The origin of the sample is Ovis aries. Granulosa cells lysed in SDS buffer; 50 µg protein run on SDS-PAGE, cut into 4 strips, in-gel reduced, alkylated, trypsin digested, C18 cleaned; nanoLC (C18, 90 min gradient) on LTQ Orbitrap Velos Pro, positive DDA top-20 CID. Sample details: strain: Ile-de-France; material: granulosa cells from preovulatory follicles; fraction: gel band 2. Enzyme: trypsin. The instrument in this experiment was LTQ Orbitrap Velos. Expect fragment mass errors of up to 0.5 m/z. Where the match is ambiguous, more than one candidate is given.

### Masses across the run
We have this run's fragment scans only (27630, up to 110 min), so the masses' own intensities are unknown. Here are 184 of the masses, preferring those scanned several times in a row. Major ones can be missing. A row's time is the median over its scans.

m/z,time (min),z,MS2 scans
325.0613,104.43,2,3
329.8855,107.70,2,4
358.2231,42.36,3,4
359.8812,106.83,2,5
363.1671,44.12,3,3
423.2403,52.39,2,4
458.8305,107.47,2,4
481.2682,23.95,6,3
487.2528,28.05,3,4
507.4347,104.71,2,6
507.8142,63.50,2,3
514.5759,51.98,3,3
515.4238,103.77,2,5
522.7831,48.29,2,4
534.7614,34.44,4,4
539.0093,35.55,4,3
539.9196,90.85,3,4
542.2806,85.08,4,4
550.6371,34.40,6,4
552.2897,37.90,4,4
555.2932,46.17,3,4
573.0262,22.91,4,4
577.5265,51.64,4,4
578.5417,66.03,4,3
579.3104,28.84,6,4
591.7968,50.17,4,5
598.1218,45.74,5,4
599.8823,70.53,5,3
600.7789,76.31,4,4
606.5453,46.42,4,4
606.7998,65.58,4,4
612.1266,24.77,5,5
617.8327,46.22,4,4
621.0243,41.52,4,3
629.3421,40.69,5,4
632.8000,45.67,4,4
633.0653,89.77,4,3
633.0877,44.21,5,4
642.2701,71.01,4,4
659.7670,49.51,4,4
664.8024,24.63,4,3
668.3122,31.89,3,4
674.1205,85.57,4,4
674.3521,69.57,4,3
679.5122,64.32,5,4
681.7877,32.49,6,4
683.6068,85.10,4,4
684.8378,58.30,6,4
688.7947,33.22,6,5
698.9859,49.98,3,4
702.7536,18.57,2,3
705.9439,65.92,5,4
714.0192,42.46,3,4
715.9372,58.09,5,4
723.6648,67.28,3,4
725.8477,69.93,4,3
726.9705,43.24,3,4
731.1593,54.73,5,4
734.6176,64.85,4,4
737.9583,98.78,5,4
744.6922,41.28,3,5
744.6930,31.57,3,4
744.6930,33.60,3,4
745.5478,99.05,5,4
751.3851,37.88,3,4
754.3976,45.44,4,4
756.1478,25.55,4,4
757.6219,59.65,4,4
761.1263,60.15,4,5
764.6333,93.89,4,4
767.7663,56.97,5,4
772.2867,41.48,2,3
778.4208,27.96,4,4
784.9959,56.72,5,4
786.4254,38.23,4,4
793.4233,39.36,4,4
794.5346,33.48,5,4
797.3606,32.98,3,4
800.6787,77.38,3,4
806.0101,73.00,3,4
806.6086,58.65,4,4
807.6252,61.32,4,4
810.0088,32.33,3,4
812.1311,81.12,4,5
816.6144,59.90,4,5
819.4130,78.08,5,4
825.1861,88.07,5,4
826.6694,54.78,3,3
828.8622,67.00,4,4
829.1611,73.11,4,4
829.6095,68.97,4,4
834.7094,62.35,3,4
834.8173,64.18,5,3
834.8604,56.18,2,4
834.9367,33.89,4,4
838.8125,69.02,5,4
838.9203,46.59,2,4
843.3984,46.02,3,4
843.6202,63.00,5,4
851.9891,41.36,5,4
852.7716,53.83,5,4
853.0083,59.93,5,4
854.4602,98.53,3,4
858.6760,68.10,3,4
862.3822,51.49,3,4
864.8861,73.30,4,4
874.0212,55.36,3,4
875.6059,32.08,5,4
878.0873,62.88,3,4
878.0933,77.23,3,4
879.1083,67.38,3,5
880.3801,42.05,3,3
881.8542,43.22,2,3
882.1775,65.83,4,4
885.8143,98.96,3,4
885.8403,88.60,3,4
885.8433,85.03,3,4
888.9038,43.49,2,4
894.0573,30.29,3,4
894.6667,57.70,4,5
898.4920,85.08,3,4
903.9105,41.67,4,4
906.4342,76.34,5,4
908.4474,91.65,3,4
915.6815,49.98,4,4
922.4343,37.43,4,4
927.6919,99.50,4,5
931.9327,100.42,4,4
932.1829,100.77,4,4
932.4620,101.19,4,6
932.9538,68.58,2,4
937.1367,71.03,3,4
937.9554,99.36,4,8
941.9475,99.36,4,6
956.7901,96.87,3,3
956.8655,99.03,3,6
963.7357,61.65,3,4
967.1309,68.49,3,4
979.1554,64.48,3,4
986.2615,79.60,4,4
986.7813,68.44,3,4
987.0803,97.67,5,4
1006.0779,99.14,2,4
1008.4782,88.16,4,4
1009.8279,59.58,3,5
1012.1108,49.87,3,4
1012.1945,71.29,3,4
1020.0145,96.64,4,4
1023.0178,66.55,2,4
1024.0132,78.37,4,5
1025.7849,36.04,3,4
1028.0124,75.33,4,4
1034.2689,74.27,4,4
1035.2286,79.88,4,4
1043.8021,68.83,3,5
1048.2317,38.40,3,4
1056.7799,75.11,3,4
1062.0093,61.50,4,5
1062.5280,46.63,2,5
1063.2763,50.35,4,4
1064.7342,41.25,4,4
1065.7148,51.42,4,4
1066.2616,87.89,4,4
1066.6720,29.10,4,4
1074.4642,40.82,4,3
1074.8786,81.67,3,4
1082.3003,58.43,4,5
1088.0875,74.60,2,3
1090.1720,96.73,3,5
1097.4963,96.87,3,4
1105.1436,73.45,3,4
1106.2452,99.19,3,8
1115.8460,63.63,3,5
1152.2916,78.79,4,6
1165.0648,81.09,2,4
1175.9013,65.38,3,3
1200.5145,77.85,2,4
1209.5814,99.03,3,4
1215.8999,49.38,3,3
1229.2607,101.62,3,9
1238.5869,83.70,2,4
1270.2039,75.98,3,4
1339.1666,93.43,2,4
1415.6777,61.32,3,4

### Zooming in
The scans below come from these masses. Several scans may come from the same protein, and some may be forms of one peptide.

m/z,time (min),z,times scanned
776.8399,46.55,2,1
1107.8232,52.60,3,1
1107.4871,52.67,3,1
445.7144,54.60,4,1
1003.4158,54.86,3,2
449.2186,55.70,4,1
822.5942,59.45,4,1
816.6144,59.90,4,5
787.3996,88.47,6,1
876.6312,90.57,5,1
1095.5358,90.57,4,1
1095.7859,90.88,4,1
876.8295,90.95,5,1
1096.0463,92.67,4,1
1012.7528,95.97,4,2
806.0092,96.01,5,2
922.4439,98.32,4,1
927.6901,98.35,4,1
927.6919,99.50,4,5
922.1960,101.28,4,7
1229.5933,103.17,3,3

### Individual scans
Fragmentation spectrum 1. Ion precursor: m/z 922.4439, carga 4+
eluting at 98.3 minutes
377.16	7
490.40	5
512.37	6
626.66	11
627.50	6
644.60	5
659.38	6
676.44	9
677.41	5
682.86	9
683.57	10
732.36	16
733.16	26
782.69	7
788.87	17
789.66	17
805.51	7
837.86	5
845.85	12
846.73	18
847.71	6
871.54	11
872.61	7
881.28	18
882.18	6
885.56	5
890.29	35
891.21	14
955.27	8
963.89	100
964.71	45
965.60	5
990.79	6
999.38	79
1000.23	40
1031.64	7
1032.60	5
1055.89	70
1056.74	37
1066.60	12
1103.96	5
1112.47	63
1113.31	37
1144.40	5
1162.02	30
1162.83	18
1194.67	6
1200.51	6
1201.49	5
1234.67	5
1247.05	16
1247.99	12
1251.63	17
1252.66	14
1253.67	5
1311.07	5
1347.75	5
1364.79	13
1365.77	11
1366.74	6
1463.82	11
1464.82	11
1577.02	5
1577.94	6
Best hit: FNDLGEENFQGLVLIAFSQ[Deamidated]YLQQC[Carbamidomethyl]PFDEHVK [very low] / FNDLGEENFQGLVLIAFSQYLQ[Deamidated]QC[Carbamidomethyl]PFDEHVK [very low] / FNDLGEENFQGLVLIAFSQYLQQ[Deamidated]C[Carbamidomethyl]PFDEHVK [very low]
The doubt is over which residue is modified.
Peaks accounted for (best match): 377.16 [b3], 490.40 [b4], 512.37 [y4], 626.66 [b11^2], 644.60 [y10^2], 659.38 [b6-NH3], 676.44 [b6], 677.41 [b6 M+1], 682.86 [b12^2], 732.36 [b13^2], 782.69 [y12^2], 805.51 [b7], 845.85 [b15^2], 871.54 [y7], 872.61 [y7 M+1], 881.28 [b16^2], 963.89 [y15^2], 999.38 [y16^2], 1031.64 [y8], 1032.60 [y8 M+1], 1055.89 [y17^2], 1066.60 [b9], 1112.47 [y18^2], 1144.40 [b20^2], 1162.02 [y19^2], 1194.67 [b10], 1234.67 [b11-NH3], 1247.05 [y21^2], 1251.63 [b11], 1252.66 [b11 M+1], 1347.75 [b12-NH3], 1364.79 [b12], 1365.77 [b12 M+1], 1463.82 [b13], 1464.82 [b13 M+1], 1577.02 [b14]

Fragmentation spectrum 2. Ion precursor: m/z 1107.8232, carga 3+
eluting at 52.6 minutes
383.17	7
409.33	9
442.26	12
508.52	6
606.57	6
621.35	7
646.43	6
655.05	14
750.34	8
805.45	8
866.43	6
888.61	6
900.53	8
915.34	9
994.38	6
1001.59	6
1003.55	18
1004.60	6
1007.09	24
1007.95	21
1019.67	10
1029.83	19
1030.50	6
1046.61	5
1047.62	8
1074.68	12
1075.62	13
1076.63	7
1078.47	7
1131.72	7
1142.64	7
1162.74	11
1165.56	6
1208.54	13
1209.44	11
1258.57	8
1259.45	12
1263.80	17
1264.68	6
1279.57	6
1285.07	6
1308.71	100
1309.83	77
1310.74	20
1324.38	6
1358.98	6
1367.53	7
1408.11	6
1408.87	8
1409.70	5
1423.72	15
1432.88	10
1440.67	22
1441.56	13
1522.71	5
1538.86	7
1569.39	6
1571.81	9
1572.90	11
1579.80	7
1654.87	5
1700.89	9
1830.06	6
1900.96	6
Best hit: LAKEYEATLEDC[Carbamidomethyl]C[Carbamidomethyl]AKDDPHAC[Carbamidomethyl]YATVFDK picked at isotope +1 [very high]
Peaks accounted for: 409.33 [y3], 442.26 [b4], 508.52 [y4], 606.57 [y10^2], 655.05 [y11^2], 805.45 [b7], 888.61 [b8-H2O], 1001.59 [b9-H2O], 1003.55 [y8], 1004.60 [y8 M+1], 1007.09 [b17^2], 1019.67 [b9], 1029.83 [y17^2], 1074.68 [y9], 1131.72 [b10-NH3], 1142.64 [y19-H2O^2], 1258.57 [y21^2], 1263.80 [b11], 1264.68 [b11 M+1], 1308.71 [y11], 1309.83 [y11 M+1], 1423.72 [y12 or b12], 1538.86 [y13], 1654.87 [b14]

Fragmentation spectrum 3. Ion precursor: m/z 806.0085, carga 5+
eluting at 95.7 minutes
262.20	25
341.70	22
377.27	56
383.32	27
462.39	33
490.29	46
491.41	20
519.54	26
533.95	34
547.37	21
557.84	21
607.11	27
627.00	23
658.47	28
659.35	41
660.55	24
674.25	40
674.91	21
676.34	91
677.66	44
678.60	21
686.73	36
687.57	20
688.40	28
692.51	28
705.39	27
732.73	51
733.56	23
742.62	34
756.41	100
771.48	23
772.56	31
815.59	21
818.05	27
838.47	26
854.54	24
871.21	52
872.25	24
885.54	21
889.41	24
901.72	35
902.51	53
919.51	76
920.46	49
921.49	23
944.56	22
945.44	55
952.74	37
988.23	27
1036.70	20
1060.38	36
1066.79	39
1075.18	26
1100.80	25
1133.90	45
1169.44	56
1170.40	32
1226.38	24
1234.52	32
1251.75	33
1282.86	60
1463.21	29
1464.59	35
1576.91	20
Best hit: FNDLGEENFQGLVLIAFSQYLQQC[Carbamidomethyl]PFDEHVKLVK [very high]
Peaks accounted for: 262.20 [b2], 377.27 [b3], 490.29 [b4], 491.41 [b4 M+1], 547.37 [b5], 557.84 [y9^2], 658.47 [b6-H2O], 676.34 [b6], 686.73 [y11^2], 756.41 [y18^3], 871.21 [y14^2], 902.51 [b8-NH3], 919.51 [b8], 920.46 [b8 M+1], 952.74 [y15^2], 1036.70 [y26^3], 1060.38 [y17^2], 1066.79 [b9], 1133.90 [y18^2], 1169.44 [y19^2], 1251.75 [b11], 1576.91 [b14]

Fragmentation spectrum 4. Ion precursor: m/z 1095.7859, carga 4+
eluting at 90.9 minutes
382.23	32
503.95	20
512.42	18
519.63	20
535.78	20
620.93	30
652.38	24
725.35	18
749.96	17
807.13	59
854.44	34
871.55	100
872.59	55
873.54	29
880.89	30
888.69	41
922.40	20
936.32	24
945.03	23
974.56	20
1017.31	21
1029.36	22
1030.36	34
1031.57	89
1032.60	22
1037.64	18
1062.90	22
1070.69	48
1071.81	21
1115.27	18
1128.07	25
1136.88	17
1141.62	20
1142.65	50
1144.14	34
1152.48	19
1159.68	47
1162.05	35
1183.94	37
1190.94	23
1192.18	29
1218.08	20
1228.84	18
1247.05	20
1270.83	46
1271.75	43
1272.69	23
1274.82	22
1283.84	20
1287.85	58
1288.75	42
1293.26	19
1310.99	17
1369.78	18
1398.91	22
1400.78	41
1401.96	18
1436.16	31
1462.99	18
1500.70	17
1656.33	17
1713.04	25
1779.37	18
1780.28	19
Best hit: SEIAHRFNDLGEENFQGLVLIAFSQYLQQC[Carbamidomethyl]PFDEHVK picked at isotope +1 [moderate] / SEIAHRFNDLGEEN[Deamidated]FQGLVLIAFSQYLQQC[Carbamidomethyl]PFDEHVK [very low] / SEIAHRFNDLGEENFQGLVLIAFSQ[Deamidated]YLQQC[Carbamidomethyl]PFDEHVK [very low]
Peaks accounted for (best match): 512.42 [y4], 620.93 [b11^2], 749.96 [b13^2], 807.13 [b14^2], 871.55 [y7], 872.59 [y7 M+1], 1031.57 [y8], 1032.60 [y8 M+1], 1070.69 [b9], 1071.81 [b9 M+1], 1141.62 [y9-H2O], 1142.65 [y29^3 or y9-NH3], 1159.68 [y9], 1162.05 [y19^2], 1192.18 [b21^2], 1247.05 [y21^2], 1287.85 [y10], 1288.75 [y10 M+1], 1310.99 [y22^2], 1369.78 [b12], 1400.78 [y11], 1401.96 [y11 M+1], 1713.04 [y29^2]

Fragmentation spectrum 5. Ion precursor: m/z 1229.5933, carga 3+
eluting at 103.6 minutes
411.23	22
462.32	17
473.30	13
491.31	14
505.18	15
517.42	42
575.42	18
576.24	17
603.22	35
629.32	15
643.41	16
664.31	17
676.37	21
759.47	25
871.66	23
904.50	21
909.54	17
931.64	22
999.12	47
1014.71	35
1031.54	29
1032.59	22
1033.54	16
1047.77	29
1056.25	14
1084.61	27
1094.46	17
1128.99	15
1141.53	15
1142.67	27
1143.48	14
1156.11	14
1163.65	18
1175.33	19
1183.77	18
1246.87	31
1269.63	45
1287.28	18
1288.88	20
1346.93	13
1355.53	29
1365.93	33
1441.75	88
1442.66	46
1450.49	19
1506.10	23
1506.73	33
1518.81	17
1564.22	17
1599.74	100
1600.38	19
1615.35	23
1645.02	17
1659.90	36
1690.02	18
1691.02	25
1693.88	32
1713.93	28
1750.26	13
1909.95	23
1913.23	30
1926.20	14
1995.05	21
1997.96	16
Best hit: FNDLGEENFQGLVLIAFSQ[Deamidated]YLQQC[Carbamidomethyl]PFDEHVK [very low] / FNDLGEENFQGLVLIAFSQYLQ[Deamidated]QC[Carbamidomethyl]PFDEHVK [very low] / FNDLGEEN[Deamidated]FQGLVLIAFSQYLQQC[Carbamidomethyl]PFDEHVK [very low] / FNDLGEENFQGLVLIAFSQYLQQC[Carbamidomethyl]PFDEHVK picked at isotope +1 [very low]
Peaks accounted for (best match): 462.32 [a4], 473.30 [b4-NH3], 676.37 [b6], 1031.54 [y8], 1032.59 [y8 M+1], 1047.77 [y26^3 or y17-NH3^2], 1056.25 [y17^2], 1141.53 [y9-H2O], 1142.67 [y29^3 or y9-NH3], 1246.87 [y21^2], 1269.63 [y10-H2O], 1441.75 [y24^2], 1506.73 [y25^2], 1599.74 [y27^2], 1690.02 [b15], 1995.05 [b18], 1997.96 [y16]

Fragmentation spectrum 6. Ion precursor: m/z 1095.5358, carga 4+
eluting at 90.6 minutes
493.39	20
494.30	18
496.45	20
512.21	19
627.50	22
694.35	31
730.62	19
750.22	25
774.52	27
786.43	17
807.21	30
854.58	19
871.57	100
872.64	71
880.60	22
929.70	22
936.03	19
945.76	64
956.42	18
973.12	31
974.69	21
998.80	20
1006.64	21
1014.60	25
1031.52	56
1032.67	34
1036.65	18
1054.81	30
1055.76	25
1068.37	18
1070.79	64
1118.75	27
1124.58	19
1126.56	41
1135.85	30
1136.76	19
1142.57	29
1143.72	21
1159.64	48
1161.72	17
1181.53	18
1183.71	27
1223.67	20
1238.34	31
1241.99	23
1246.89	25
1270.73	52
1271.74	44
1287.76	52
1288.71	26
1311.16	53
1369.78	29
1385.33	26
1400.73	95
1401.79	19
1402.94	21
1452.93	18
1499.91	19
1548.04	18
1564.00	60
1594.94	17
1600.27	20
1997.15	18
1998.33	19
Best hit: SEIAHRFNDLGEENFQGLVLIAFSQYLQQC[Carbamidomethyl]PFDEHVK [very high]
Peaks accounted for: 627.50 [y5], 694.35 [b6], 750.22 [b13^2], 774.52 [y6], 807.21 [b14^2], 854.58 [y7-NH3], 871.57 [y7], 872.64 [y7 M+1], 880.60 [b15^2], 973.12 [b17^2], 1014.60 [y8-NH3], 1031.52 [y8], 1032.67 [y8 M+1], 1135.85 [b20^2], 1142.57 [y9-NH3 or y29^3], 1159.64 [y9], 1161.72 [y19^2], 1183.71 [b10], 1223.67 [b11-NH3], 1246.89 [y21^2], 1287.76 [y10], 1288.71 [y10 M+1], 1311.16 [y22^2], 1369.78 [b12], 1400.73 [y11], 1401.79 [y11 M+1], 1564.00 [y12], 1997.15 [y16], 1998.33 [y16 M+1]

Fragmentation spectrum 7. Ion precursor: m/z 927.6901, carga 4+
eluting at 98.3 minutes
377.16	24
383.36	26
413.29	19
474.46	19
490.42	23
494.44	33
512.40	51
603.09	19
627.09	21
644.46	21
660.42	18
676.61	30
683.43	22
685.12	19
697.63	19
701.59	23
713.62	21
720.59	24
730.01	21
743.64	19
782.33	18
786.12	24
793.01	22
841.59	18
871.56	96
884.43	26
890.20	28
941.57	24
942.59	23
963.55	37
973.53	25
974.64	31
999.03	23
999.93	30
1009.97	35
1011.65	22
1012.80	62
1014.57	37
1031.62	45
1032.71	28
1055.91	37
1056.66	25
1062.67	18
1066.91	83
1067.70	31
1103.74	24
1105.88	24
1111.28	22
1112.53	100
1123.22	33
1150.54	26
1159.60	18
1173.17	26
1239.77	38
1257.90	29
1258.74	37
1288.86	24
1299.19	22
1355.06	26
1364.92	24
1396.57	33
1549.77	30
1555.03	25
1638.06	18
Best hit: unidentified

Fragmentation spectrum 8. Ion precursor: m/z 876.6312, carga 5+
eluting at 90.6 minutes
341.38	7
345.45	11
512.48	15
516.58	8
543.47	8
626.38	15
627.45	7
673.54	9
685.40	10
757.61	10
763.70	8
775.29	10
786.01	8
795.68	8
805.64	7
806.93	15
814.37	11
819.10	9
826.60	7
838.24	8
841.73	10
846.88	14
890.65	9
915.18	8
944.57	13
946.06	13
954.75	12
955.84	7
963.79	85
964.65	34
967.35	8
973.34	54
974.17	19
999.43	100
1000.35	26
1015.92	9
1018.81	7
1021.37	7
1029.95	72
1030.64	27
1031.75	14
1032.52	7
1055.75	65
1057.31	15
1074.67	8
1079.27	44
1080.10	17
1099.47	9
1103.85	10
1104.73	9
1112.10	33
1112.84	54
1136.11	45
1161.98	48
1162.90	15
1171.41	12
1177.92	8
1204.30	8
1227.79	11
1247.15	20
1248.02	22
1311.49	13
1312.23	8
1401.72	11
Best hit: SEIAHRFNDLGEENFQGLVLIAFSQYLQQC[Carbamidomethyl]PFDEHVK [high]
Peaks accounted for: 512.48 [y4], 685.40 [b12^2], 757.61 [b20^3], 819.10 [b22^3], 944.57 [b16^2], 963.79 [y15^2], 973.34 [b17^2], 999.43 [y16^2], 1029.95 [b18^2], 1055.75 [y17^2], 1079.27 [b19^2], 1112.10 [y18^2], 1161.98 [y19^2], 1227.79 [b22^2]

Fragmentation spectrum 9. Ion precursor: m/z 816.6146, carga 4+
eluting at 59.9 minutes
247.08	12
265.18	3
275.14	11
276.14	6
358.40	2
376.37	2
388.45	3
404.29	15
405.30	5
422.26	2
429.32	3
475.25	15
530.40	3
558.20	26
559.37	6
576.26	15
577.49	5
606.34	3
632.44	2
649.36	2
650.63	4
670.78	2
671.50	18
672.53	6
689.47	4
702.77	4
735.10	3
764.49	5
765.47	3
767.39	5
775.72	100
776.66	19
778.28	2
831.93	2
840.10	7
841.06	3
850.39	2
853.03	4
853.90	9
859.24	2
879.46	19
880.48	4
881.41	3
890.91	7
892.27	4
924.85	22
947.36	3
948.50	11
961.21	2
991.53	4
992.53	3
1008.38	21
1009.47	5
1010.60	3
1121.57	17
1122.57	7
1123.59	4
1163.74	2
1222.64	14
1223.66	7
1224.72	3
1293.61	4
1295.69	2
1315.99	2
Best hit: EYEATLEDC[Carbamidomethyl]C[Carbamidomethyl]AKEDPHAC[Carbamidomethyl]YATVFDKLK [high]
Peaks accounted for: 247.08 [b4^2], 265.18 [a2], 275.14 [b2-H2O], 388.45 [y3], 404.29 [b3-H2O], 405.30 [b3-H2O M+1], 422.26 [b3], 475.25 [b4-H2O], 576.26 [b5-H2O], 632.44 [y5-H2O], 775.72 [y13^2], 850.39 [y7], 924.85 [y23^3], 948.50 [y24^3]

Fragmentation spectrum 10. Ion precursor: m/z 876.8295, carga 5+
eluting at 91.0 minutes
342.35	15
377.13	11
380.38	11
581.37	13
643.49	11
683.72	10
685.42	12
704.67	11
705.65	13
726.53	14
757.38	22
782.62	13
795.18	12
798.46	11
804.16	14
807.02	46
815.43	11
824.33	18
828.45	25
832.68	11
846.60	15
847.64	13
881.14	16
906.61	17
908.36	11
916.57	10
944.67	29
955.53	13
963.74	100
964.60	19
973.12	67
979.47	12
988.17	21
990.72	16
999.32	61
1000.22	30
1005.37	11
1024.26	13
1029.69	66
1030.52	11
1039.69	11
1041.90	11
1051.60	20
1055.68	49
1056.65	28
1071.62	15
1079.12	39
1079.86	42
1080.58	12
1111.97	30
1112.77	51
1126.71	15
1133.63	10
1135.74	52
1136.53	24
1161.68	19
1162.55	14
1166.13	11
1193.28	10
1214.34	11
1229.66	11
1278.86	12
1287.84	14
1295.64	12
Best hit: SEIAHRFNDLGEENFQGLVLIAFSQYLQQC[Carbamidomethyl]PFDEHVK picked at isotope +1 [moderate]
Peaks accounted for: 685.42 [b12^2], 757.38 [y6-NH3 or b20^3], 782.62 [y12^2], 807.02 [b14^2], 824.33 [b7-NH3], 846.60 [y13^2], 944.67 [b16^2], 955.53 [b8], 963.74 [y15^2], 973.12 [b17^2], 999.32 [y16^2], 1029.69 [b18^2], 1055.68 [y17^2], 1079.12 [b19^2], 1111.97 [y18^2], 1126.71 [b20-H2O^2], 1135.74 [b20^2], 1161.68 [y19^2]

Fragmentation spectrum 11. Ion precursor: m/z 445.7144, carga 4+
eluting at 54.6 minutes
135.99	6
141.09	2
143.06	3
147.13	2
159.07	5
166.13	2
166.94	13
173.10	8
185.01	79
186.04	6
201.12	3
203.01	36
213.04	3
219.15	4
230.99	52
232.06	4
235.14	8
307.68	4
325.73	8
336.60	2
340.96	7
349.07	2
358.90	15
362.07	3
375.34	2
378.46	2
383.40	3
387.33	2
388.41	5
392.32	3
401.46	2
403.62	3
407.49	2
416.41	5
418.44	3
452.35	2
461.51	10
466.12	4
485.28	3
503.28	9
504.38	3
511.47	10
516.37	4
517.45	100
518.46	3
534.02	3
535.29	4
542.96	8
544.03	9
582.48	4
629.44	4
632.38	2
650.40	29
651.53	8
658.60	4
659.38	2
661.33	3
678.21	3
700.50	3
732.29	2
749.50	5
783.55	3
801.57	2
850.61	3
Best hit: DDPHAC[Carbamidomethyl]YATVFDKLK [very high]
Peaks accounted for: 135.99 [immonium Y], 147.13 [y1], 203.01 [a2], 213.04 [b2-H2O], 230.99 [b2], 325.73 [y5^2], 388.41 [y3], 461.51 [y8^2], 503.28 [y4], 504.38 [y4 M+1], 511.47 [y13-H2O^3], 516.37 [b9^2], 517.45 [y13^3], 542.96 [y9^2], 650.40 [y5], 651.53 [y5 M+1], 678.21 [b6-H2O], 749.50 [y6], 850.61 [y7]

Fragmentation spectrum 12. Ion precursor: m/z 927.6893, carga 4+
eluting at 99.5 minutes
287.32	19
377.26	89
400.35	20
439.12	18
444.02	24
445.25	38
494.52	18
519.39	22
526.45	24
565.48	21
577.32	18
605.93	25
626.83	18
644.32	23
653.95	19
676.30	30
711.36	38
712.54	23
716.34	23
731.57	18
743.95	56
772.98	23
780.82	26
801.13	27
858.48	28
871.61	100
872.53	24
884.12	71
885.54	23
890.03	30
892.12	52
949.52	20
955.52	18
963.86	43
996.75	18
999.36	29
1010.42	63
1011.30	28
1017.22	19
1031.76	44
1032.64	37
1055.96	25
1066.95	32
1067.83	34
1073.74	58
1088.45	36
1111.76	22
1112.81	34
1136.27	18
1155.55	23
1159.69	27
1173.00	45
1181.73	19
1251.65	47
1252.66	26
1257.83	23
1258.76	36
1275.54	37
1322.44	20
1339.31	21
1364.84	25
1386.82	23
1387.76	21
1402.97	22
Best hit: unknown

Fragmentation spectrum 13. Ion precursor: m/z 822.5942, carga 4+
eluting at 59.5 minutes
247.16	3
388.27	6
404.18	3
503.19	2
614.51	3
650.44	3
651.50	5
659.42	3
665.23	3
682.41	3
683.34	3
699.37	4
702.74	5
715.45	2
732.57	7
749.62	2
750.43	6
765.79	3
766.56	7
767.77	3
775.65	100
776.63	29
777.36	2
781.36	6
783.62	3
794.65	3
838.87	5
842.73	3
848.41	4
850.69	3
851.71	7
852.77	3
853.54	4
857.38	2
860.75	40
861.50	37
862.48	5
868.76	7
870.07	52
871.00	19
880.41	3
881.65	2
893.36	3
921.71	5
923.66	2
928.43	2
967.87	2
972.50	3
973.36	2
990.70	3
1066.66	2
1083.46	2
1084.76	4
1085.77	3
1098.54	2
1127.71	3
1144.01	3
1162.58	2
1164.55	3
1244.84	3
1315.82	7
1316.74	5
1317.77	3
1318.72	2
Relative to scan 11, the neutral mass is about 1507.52 Da heavier. Shared peaks include that scan's y3, y5, y6 and y7.
Best hit: EYEATLEDC[Carbamidomethyl]C[Carbamidomethyl]AKDDPHAC[Carbamidomethyl]YATVFDKLK and a calcium ion in place of two protons (+37.947 Da), position not fixed by the fragments [high]
Peaks accounted for: 388.27 [y3], 650.44 [y5], 732.57 [y6-NH3], 749.62 [y6], 775.65 [y13^2], 850.69 [y7], 860.75 [b14-H2O^2 or y21^3], 870.07 [b14^2], 921.71 [y8], 1084.76 [y9], 1244.84 [y10], 1315.82 [y11], 1316.74 [y11 M+1]

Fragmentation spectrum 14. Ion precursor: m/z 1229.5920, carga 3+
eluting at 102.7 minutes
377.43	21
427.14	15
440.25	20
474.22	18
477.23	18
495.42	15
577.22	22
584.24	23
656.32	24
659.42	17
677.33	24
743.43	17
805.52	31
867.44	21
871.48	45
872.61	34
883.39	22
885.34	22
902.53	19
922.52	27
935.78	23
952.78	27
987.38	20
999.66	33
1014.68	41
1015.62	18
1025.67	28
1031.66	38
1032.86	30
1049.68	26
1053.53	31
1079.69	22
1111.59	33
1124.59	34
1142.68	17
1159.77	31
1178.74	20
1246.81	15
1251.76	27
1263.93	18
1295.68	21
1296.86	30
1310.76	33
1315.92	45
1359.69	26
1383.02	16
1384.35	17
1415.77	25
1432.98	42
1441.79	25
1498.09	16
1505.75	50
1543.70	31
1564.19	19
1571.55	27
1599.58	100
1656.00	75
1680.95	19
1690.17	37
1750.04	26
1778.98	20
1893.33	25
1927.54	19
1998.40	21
Best hit: FNDLGEEN[Deamidated]FQGLVLIAFSQYLQQC[Carbamidomethyl]PFDEHVK [low] / FNDLGEENFQGLVLIAFSQYLQQC[Carbamidomethyl]PFDEHVK picked at isotope +1 [low]
Peaks accounted for (best match): 377.43 [b3], 495.42 [y4-NH3], 659.42 [b6-NH3], 805.52 [b7], 871.48 [y7], 902.53 [b8-H2O], 1031.66 [y8], 1049.68 [b9-H2O], 1053.53 [b19-H2O^2], 1142.68 [y9-NH3 or y29^3], 1159.77 [y9], 1178.74 [b10-NH3], 1246.81 [y21^2], 1310.76 [y22^2], 1384.35 [y23^2], 1432.98 [y24-H2O^2], 1441.79 [y24^2], 1599.58 [y27^2], 1656.00 [y28^2], 1778.98 [y14]

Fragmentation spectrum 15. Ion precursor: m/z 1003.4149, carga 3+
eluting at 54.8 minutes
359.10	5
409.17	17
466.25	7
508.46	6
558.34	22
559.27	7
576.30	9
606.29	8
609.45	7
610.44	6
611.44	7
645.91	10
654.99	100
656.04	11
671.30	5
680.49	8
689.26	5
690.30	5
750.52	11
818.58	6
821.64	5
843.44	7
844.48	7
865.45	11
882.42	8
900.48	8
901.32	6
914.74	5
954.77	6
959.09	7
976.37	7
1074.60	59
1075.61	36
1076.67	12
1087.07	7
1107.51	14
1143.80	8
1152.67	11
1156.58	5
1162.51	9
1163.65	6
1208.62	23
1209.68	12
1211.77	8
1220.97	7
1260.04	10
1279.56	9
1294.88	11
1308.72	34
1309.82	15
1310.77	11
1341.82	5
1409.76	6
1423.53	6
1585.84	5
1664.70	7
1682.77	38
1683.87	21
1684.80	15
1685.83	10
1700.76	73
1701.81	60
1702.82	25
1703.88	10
Best hit: EYEATLEDC[Carbamidomethyl]C[Carbamidomethyl]AKDDPHAC[Carbamidomethyl]YATVFDK [high]
Peaks accounted for: 409.17 [y3], 508.46 [y4], 576.30 [b5-H2O], 606.29 [y10^2], 609.45 [y5], 645.91 [b16^3], 654.99 [y11^2], 680.49 [y6], 689.26 [b6-H2O], 818.58 [b7-H2O], 843.44 [y7], 900.48 [y23-H2O^3 or y23-NH3^3], 959.09 [b16-H2O^2], 1074.60 [y9], 1075.61 [y9 M+1], 1087.07 [y18^2], 1211.77 [y10], 1308.72 [y11], 1309.82 [y11 M+1], 1585.84 [b13], 1682.77 [b14-H2O], 1683.87 [b14-H2O M+1], 1700.76 [b14], 1701.81 [b14 M+1]

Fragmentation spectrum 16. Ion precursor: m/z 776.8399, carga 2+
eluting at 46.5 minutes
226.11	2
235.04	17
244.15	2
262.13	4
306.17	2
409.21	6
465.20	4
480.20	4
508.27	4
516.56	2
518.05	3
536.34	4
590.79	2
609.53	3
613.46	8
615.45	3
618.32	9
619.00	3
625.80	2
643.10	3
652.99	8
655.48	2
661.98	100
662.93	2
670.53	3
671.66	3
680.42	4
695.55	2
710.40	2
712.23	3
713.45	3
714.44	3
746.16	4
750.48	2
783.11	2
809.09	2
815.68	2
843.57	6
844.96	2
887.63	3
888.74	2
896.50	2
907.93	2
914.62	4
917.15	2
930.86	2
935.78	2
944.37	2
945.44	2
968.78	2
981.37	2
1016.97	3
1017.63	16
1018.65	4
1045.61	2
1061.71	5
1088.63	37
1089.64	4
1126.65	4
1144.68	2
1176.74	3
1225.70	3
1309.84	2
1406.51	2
Against scan 15, the neutral mass is about 1455.56 Da lighter. The peaks in common include that scan's y3, y5, y6 and y7.
Best hit: DDPHAC[Propionamide]YATVFDK [moderate]
Peaks accounted for: 262.13 [y2], 409.21 [y3], 465.20 [b4], 536.34 [b5], 609.53 [y5], 613.46 [y10^2], 652.99 [y11-H2O^2], 661.98 [y11^2], 680.42 [y6], 710.40 [b6], 843.57 [y7], 944.37 [b8], 945.44 [b8 M+1], 1017.63 [y8], 1018.65 [y8 M+1], 1088.63 [y9], 1089.64 [y9 M+1], 1126.65 [b10-H2O], 1144.68 [b10], 1225.70 [y10], 1406.51 [b12]

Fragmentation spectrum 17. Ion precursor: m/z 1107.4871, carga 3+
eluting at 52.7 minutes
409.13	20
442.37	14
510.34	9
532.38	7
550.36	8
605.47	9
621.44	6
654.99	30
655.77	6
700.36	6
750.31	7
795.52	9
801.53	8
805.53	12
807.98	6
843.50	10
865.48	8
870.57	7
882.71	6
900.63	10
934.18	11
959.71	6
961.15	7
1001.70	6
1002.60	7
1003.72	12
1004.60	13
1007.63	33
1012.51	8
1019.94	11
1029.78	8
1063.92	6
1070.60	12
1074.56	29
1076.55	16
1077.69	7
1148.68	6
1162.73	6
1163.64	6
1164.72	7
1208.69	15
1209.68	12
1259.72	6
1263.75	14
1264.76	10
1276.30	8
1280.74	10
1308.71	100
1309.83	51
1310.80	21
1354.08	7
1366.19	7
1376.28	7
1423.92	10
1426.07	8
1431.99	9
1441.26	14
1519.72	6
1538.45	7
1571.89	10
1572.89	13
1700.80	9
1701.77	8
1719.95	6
Relative to scan 15, the neutral mass is about 312.22 Da heavier. Recurring here: that scan's y7, y9, y11 and y11^2.
Best hit: LAKEYEATLEDC[Carbamidomethyl]C[Carbamidomethyl]AKDDPHAC[Carbamidomethyl]YATVFDK [high]
Peaks accounted for: 442.37 [b4], 510.34 [b9^2], 605.47 [b5], 654.99 [y11^2], 805.53 [b7], 843.50 [y7], 1001.70 [b9-H2O], 1002.60 [b9-NH3], 1003.72 [y25^3 or y8], 1029.78 [y17^2], 1074.56 [y9], 1148.68 [b10], 1263.75 [b11], 1264.76 [b11 M+1], 1308.71 [y11], 1309.83 [y11 M+1], 1423.92 [y12 or b12], 1719.95 [y15-H2O]

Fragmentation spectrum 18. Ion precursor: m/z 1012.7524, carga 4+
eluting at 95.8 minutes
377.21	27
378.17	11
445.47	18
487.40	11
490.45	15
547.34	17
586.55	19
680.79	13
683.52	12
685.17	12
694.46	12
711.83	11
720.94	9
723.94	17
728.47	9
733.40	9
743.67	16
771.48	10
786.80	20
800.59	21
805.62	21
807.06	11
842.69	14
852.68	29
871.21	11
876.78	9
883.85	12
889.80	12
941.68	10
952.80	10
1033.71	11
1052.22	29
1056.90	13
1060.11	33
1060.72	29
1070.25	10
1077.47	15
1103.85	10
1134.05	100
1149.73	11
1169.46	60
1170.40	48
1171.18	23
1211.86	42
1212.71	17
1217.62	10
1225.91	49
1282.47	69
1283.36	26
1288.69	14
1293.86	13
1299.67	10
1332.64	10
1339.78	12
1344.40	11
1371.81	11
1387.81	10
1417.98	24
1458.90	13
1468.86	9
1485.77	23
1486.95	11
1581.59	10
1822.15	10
Compared with scan 3, the neutral mass is about 21.97 Da heavier. Shared peaks include that scan's b3, b4, b5, y14^2, y15^2, y17^2, y18^2 and y19^2.
Best hit: FNDLGEENFQGLVLIAFSQYLQQC[Carbamidomethyl]PFDEHVKLVK and a sodium ion in place of a proton (+21.982 Da), position not fixed by the fragments [high]
Peaks accounted for: 377.21 [b3], 487.40 [y4], 490.45 [b4], 547.34 [b5], 586.55 [y5], 852.68 [y7], 871.21 [y14^2], 952.80 [y15^2], 1060.11 [y17^2], 1134.05 [y18^2], 1169.46 [y19^2], 1211.86 [y10], 1212.71 [y10 M+1], 1225.91 [y20^2], 1282.47 [y21^2], 1371.81 [y11], 1458.90 [b25-H2O^2], 1485.77 [b13], 1486.95 [b13 M+1]

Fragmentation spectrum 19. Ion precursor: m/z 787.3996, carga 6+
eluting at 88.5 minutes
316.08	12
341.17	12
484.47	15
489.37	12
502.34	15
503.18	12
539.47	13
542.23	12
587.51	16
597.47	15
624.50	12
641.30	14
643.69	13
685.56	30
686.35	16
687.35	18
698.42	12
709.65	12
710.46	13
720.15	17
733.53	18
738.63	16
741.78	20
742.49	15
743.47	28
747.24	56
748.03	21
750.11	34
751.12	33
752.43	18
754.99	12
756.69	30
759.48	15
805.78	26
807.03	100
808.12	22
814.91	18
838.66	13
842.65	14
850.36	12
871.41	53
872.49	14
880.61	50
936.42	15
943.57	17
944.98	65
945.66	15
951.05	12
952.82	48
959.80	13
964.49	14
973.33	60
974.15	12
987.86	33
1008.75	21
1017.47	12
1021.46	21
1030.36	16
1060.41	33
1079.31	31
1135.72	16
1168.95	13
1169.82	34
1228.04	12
Against scan 8, the neutral mass is about 340.23 Da heavier. The peaks in common include scan 8's b12^2, b17^2 and b19^2.
Best hit: SEIAHRFNDLGEENFQGLVLIAFSQYLQQC[Carbamidomethyl]PFDEHVKLVK [high]
Peaks accounted for: 341.17 [y3-H2O], 484.47 [y8^2], 685.56 [b12^2], 750.11 [b13^2], 807.03 [b14^2], 880.61 [b15^2], 952.82 [y15^2], 973.33 [b17^2], 987.86 [y25^3], 1060.41 [y17^2], 1079.31 [b19^2], 1135.72 [b20^2]

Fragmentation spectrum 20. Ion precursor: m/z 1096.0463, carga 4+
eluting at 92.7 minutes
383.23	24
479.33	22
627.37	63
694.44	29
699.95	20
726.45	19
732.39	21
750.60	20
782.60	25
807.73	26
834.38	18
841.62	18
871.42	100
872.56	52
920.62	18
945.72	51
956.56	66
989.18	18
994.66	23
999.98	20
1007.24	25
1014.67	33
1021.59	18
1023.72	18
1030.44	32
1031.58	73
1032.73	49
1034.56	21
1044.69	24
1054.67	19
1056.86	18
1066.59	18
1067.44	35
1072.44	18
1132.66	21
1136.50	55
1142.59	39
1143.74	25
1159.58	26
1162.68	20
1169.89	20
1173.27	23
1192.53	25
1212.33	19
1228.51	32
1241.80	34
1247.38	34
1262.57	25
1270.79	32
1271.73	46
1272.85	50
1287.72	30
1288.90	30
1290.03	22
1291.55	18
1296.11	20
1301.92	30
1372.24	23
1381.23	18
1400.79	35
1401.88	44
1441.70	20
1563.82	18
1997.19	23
Best hit: SEIAHRFN[Deamidated]DLGEENFQGLVLIAFSQYLQQC[Carbamidomethyl]PFDEHVK picked at isotope +1 [low] / SEIAHRFNDLGEEN[Deamidated]FQGLVLIAFSQYLQQC[Carbamidomethyl]PFDEHVK picked at isotope +1 [very low]
Peaks accounted for (best match): 383.23 [y3 or b4-H2O], 627.37 [y5], 694.44 [b6], 750.60 [b13^2], 782.60 [y12^2], 807.73 [b14^2], 841.62 [b7], 871.42 [y7], 872.56 [y7 M+1], 956.56 [b8], 1030.44 [b18^2], 1031.58 [y8], 1032.73 [y8 M+1], 1066.59 [y27^3], 1136.50 [b20^2], 1142.59 [y29^3 or y9-NH3], 1159.58 [y9], 1192.53 [b21^2], 1228.51 [b22^2], 1241.80 [b11], 1287.72 [y10], 1288.90 [y10 M+1], 1301.92 [b23^2 or y22-H2O^2], 1400.79 [y11], 1441.70 [y24^2], 1563.82 [y12], 1997.19 [y16]

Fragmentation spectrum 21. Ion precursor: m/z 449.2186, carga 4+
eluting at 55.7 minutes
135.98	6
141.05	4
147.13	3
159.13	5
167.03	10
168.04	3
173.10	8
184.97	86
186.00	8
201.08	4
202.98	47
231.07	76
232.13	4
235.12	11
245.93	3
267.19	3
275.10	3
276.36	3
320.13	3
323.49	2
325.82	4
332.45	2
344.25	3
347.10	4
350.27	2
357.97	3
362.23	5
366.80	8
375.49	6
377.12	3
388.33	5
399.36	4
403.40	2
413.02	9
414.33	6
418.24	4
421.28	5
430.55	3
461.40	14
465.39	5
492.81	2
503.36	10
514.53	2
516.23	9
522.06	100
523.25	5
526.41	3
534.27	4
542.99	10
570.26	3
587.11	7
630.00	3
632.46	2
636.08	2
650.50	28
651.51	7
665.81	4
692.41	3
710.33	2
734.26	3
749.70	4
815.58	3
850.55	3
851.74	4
Best hit: EDPHAC[Carbamidomethyl]YATVFDKLK [low] / DDPHAC[Propionamide]YATVFDKLK [very low]
More than one sequence is compatible with the scan.
Peaks accounted for (best match): 147.13 [y1], 388.33 [y3], 461.40 [y8^2], 503.36 [y4], 542.99 [y9^2], 650.50 [y5], 651.51 [y5 M+1], 710.33 [b6], 850.55 [y7]

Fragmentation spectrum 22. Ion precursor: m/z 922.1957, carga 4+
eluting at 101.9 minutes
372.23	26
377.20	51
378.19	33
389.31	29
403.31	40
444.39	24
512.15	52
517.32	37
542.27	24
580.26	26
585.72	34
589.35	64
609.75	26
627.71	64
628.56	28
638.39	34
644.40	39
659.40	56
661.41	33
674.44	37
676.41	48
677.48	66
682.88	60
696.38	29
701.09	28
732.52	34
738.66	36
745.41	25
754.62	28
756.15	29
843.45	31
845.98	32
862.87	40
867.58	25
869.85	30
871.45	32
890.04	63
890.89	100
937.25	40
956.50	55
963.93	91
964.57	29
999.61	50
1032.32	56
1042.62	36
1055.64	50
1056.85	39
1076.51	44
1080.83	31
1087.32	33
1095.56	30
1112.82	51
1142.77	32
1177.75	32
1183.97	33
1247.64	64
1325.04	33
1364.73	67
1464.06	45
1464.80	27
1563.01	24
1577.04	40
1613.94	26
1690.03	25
Against scan 3, the neutral mass is about 340.25 Da lighter. Shared peaks include scan 3's b3, b6 and b14. Shifted by that mass, divided by the ion's charge: that scan's y14^2 to 701.09 (y11^2 here), y18^2 to 963.93 (y15^2 here).
Best hit: FNDLGEENFQGLVLIAFSQYLQQC[Carbamidomethyl]PFDEHVK [very high]
Peaks accounted for: 377.20 [b3], 512.15 [y4], 580.26 [y9^2], 676.41 [b6], 701.09 [y11^2], 871.45 [y7], 963.93 [y15^2], 1055.64 [y17^2], 1364.73 [b12], 1577.04 [b14], 1690.03 [b15]

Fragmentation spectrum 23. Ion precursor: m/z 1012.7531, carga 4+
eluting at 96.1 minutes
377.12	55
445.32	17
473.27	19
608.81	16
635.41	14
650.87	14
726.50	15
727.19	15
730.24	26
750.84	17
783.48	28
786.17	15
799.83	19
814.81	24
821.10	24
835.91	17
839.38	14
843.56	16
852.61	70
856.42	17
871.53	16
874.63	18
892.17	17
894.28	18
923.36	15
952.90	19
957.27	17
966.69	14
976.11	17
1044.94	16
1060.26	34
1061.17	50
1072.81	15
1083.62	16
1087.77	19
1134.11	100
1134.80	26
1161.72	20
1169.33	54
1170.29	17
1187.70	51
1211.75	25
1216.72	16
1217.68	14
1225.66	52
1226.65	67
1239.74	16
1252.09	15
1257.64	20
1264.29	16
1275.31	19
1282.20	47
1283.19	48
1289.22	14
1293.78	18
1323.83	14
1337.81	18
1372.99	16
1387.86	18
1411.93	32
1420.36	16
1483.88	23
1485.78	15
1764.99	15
Best hit: FNDLGEENFQGLVLIAFSQYLQQC[Carbamidomethyl]PFDEHVKLVK plus a sodium ion in place of a proton (+21.982 Da), site not determined [low]
Peaks accounted for: 377.12 [b3], 473.27 [b4-NH3], 814.81 [y13^2], 852.61 [y7], 892.17 [b16^2], 923.36 [b8-H2O], 1060.26 [y17^2], 1169.33 [y19^2], 1211.75 [y10], 1216.72 [b10 or y20-H2O^2], 1225.66 [y20^2], 1275.31 [b22^2], 1282.20 [y21^2], 1485.78 [b13], 1764.99 [b16-H2O]

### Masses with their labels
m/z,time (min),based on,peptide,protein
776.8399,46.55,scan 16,DDPHAC[Propionamide]YATVFDK (uncertain),"a variant or close relative of ALB, if the peptide is right"
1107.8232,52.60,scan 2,LAKEYEATLEDC[Carbamidomethyl]C[Carbamidomethyl]AKDDPHAC[Carbamidomethyl]YATVFDK picked at isotope +1,a variant or close relative of ALB
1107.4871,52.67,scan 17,LAKEYEATLEDC[Carbamidomethyl]C[Carbamidomethyl]AKDDPHAC[Carbamidomethyl]YATVFDK,a variant or close relative of ALB
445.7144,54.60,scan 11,DDPHAC[Carbamidomethyl]YATVFDKLK,a variant or close relative of ALB
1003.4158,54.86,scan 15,EYEATLEDC[Carbamidomethyl]C[Carbamidomethyl]AKDDPHAC[Carbamidomethyl]YATVFDK,a variant or close relative of ALB
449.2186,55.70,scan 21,EDPHAC[Carbamidomethyl]YATVFDKLK (uncertain),"ALB, if the peptide is right"
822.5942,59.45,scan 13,EYEATLEDC[Carbamidomethyl]C[Carbamidomethyl]AKDDPHAC[Carbamidomethyl]YATVFDKLK + a calcium ion in place of two protons (+37.947 Da) (site open),a variant or close relative of ALB
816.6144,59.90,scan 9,EYEATLEDC[Carbamidomethyl]C[Carbamidomethyl]AKEDPHAC[Carbamidomethyl]YATVFDKLK,ALB
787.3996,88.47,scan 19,SEIAHRFNDLGEENFQGLVLIAFSQYLQQC[Carbamidomethyl]PFDEHVKLVK,ALB
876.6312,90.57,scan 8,SEIAHRFNDLGEENFQGLVLIAFSQYLQQC[Carbamidomethyl]PFDEHVK,ALB
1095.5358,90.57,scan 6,SEIAHRFNDLGEENFQGLVLIAFSQYLQQC[Carbamidomethyl]PFDEHVK,ALB
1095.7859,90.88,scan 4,SEIAHRFNDLGEENFQGLVLIAFSQYLQQC[Carbamidomethyl]PFDEHVK picked at isotope +1 (uncertain),"ALB, if the peptide is right"
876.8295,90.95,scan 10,SEIAHRFNDLGEENFQGLVLIAFSQYLQQC[Carbamidomethyl]PFDEHVK picked at isotope +1 (uncertain),"ALB, if the peptide is right"
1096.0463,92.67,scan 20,SEIAHRFN[Deamidated]DLGEENFQGLVLIAFSQYLQQC[Carbamidomethyl]PFDEHVK picked at isotope +1 (uncertain),ALB
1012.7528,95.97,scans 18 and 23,FNDLGEENFQGLVLIAFSQYLQQC[Carbamidomethyl]PFDEHVKLVK with a sodium ion in place of a proton (+21.982 Da); the site is not settled,ALB
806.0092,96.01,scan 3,FNDLGEENFQGLVLIAFSQYLQQC[Carbamidomethyl]PFDEHVKLVK,ALB
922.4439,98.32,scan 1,FNDLGEENFQGLVLIAFSQ[Deamidated]YLQQC[Carbamidomethyl]PFDEHVK (site uncertain),ALB
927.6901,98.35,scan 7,unknown,-
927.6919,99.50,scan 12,unknown,-
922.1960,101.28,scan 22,FNDLGEENFQGLVLIAFSQYLQQC[Carbamidomethyl]PFDEHVK,ALB
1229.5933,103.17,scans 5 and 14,FNDLGEEN[Deamidated]FQGLVLIAFSQYLQQC[Carbamidomethyl]PFDEHVK (only a guess),"ALB, if the peptide is right"

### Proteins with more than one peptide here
- Scans 1, 2, 3, 6, 8, 9, 11, 13, 15, 17, 18, 19, 20 and 22: 9 peptides of Albumin (ALB, P14639) or of its close relatives. Scans 4, 5, 10, 14, 16, 21 and 23 may belong here too.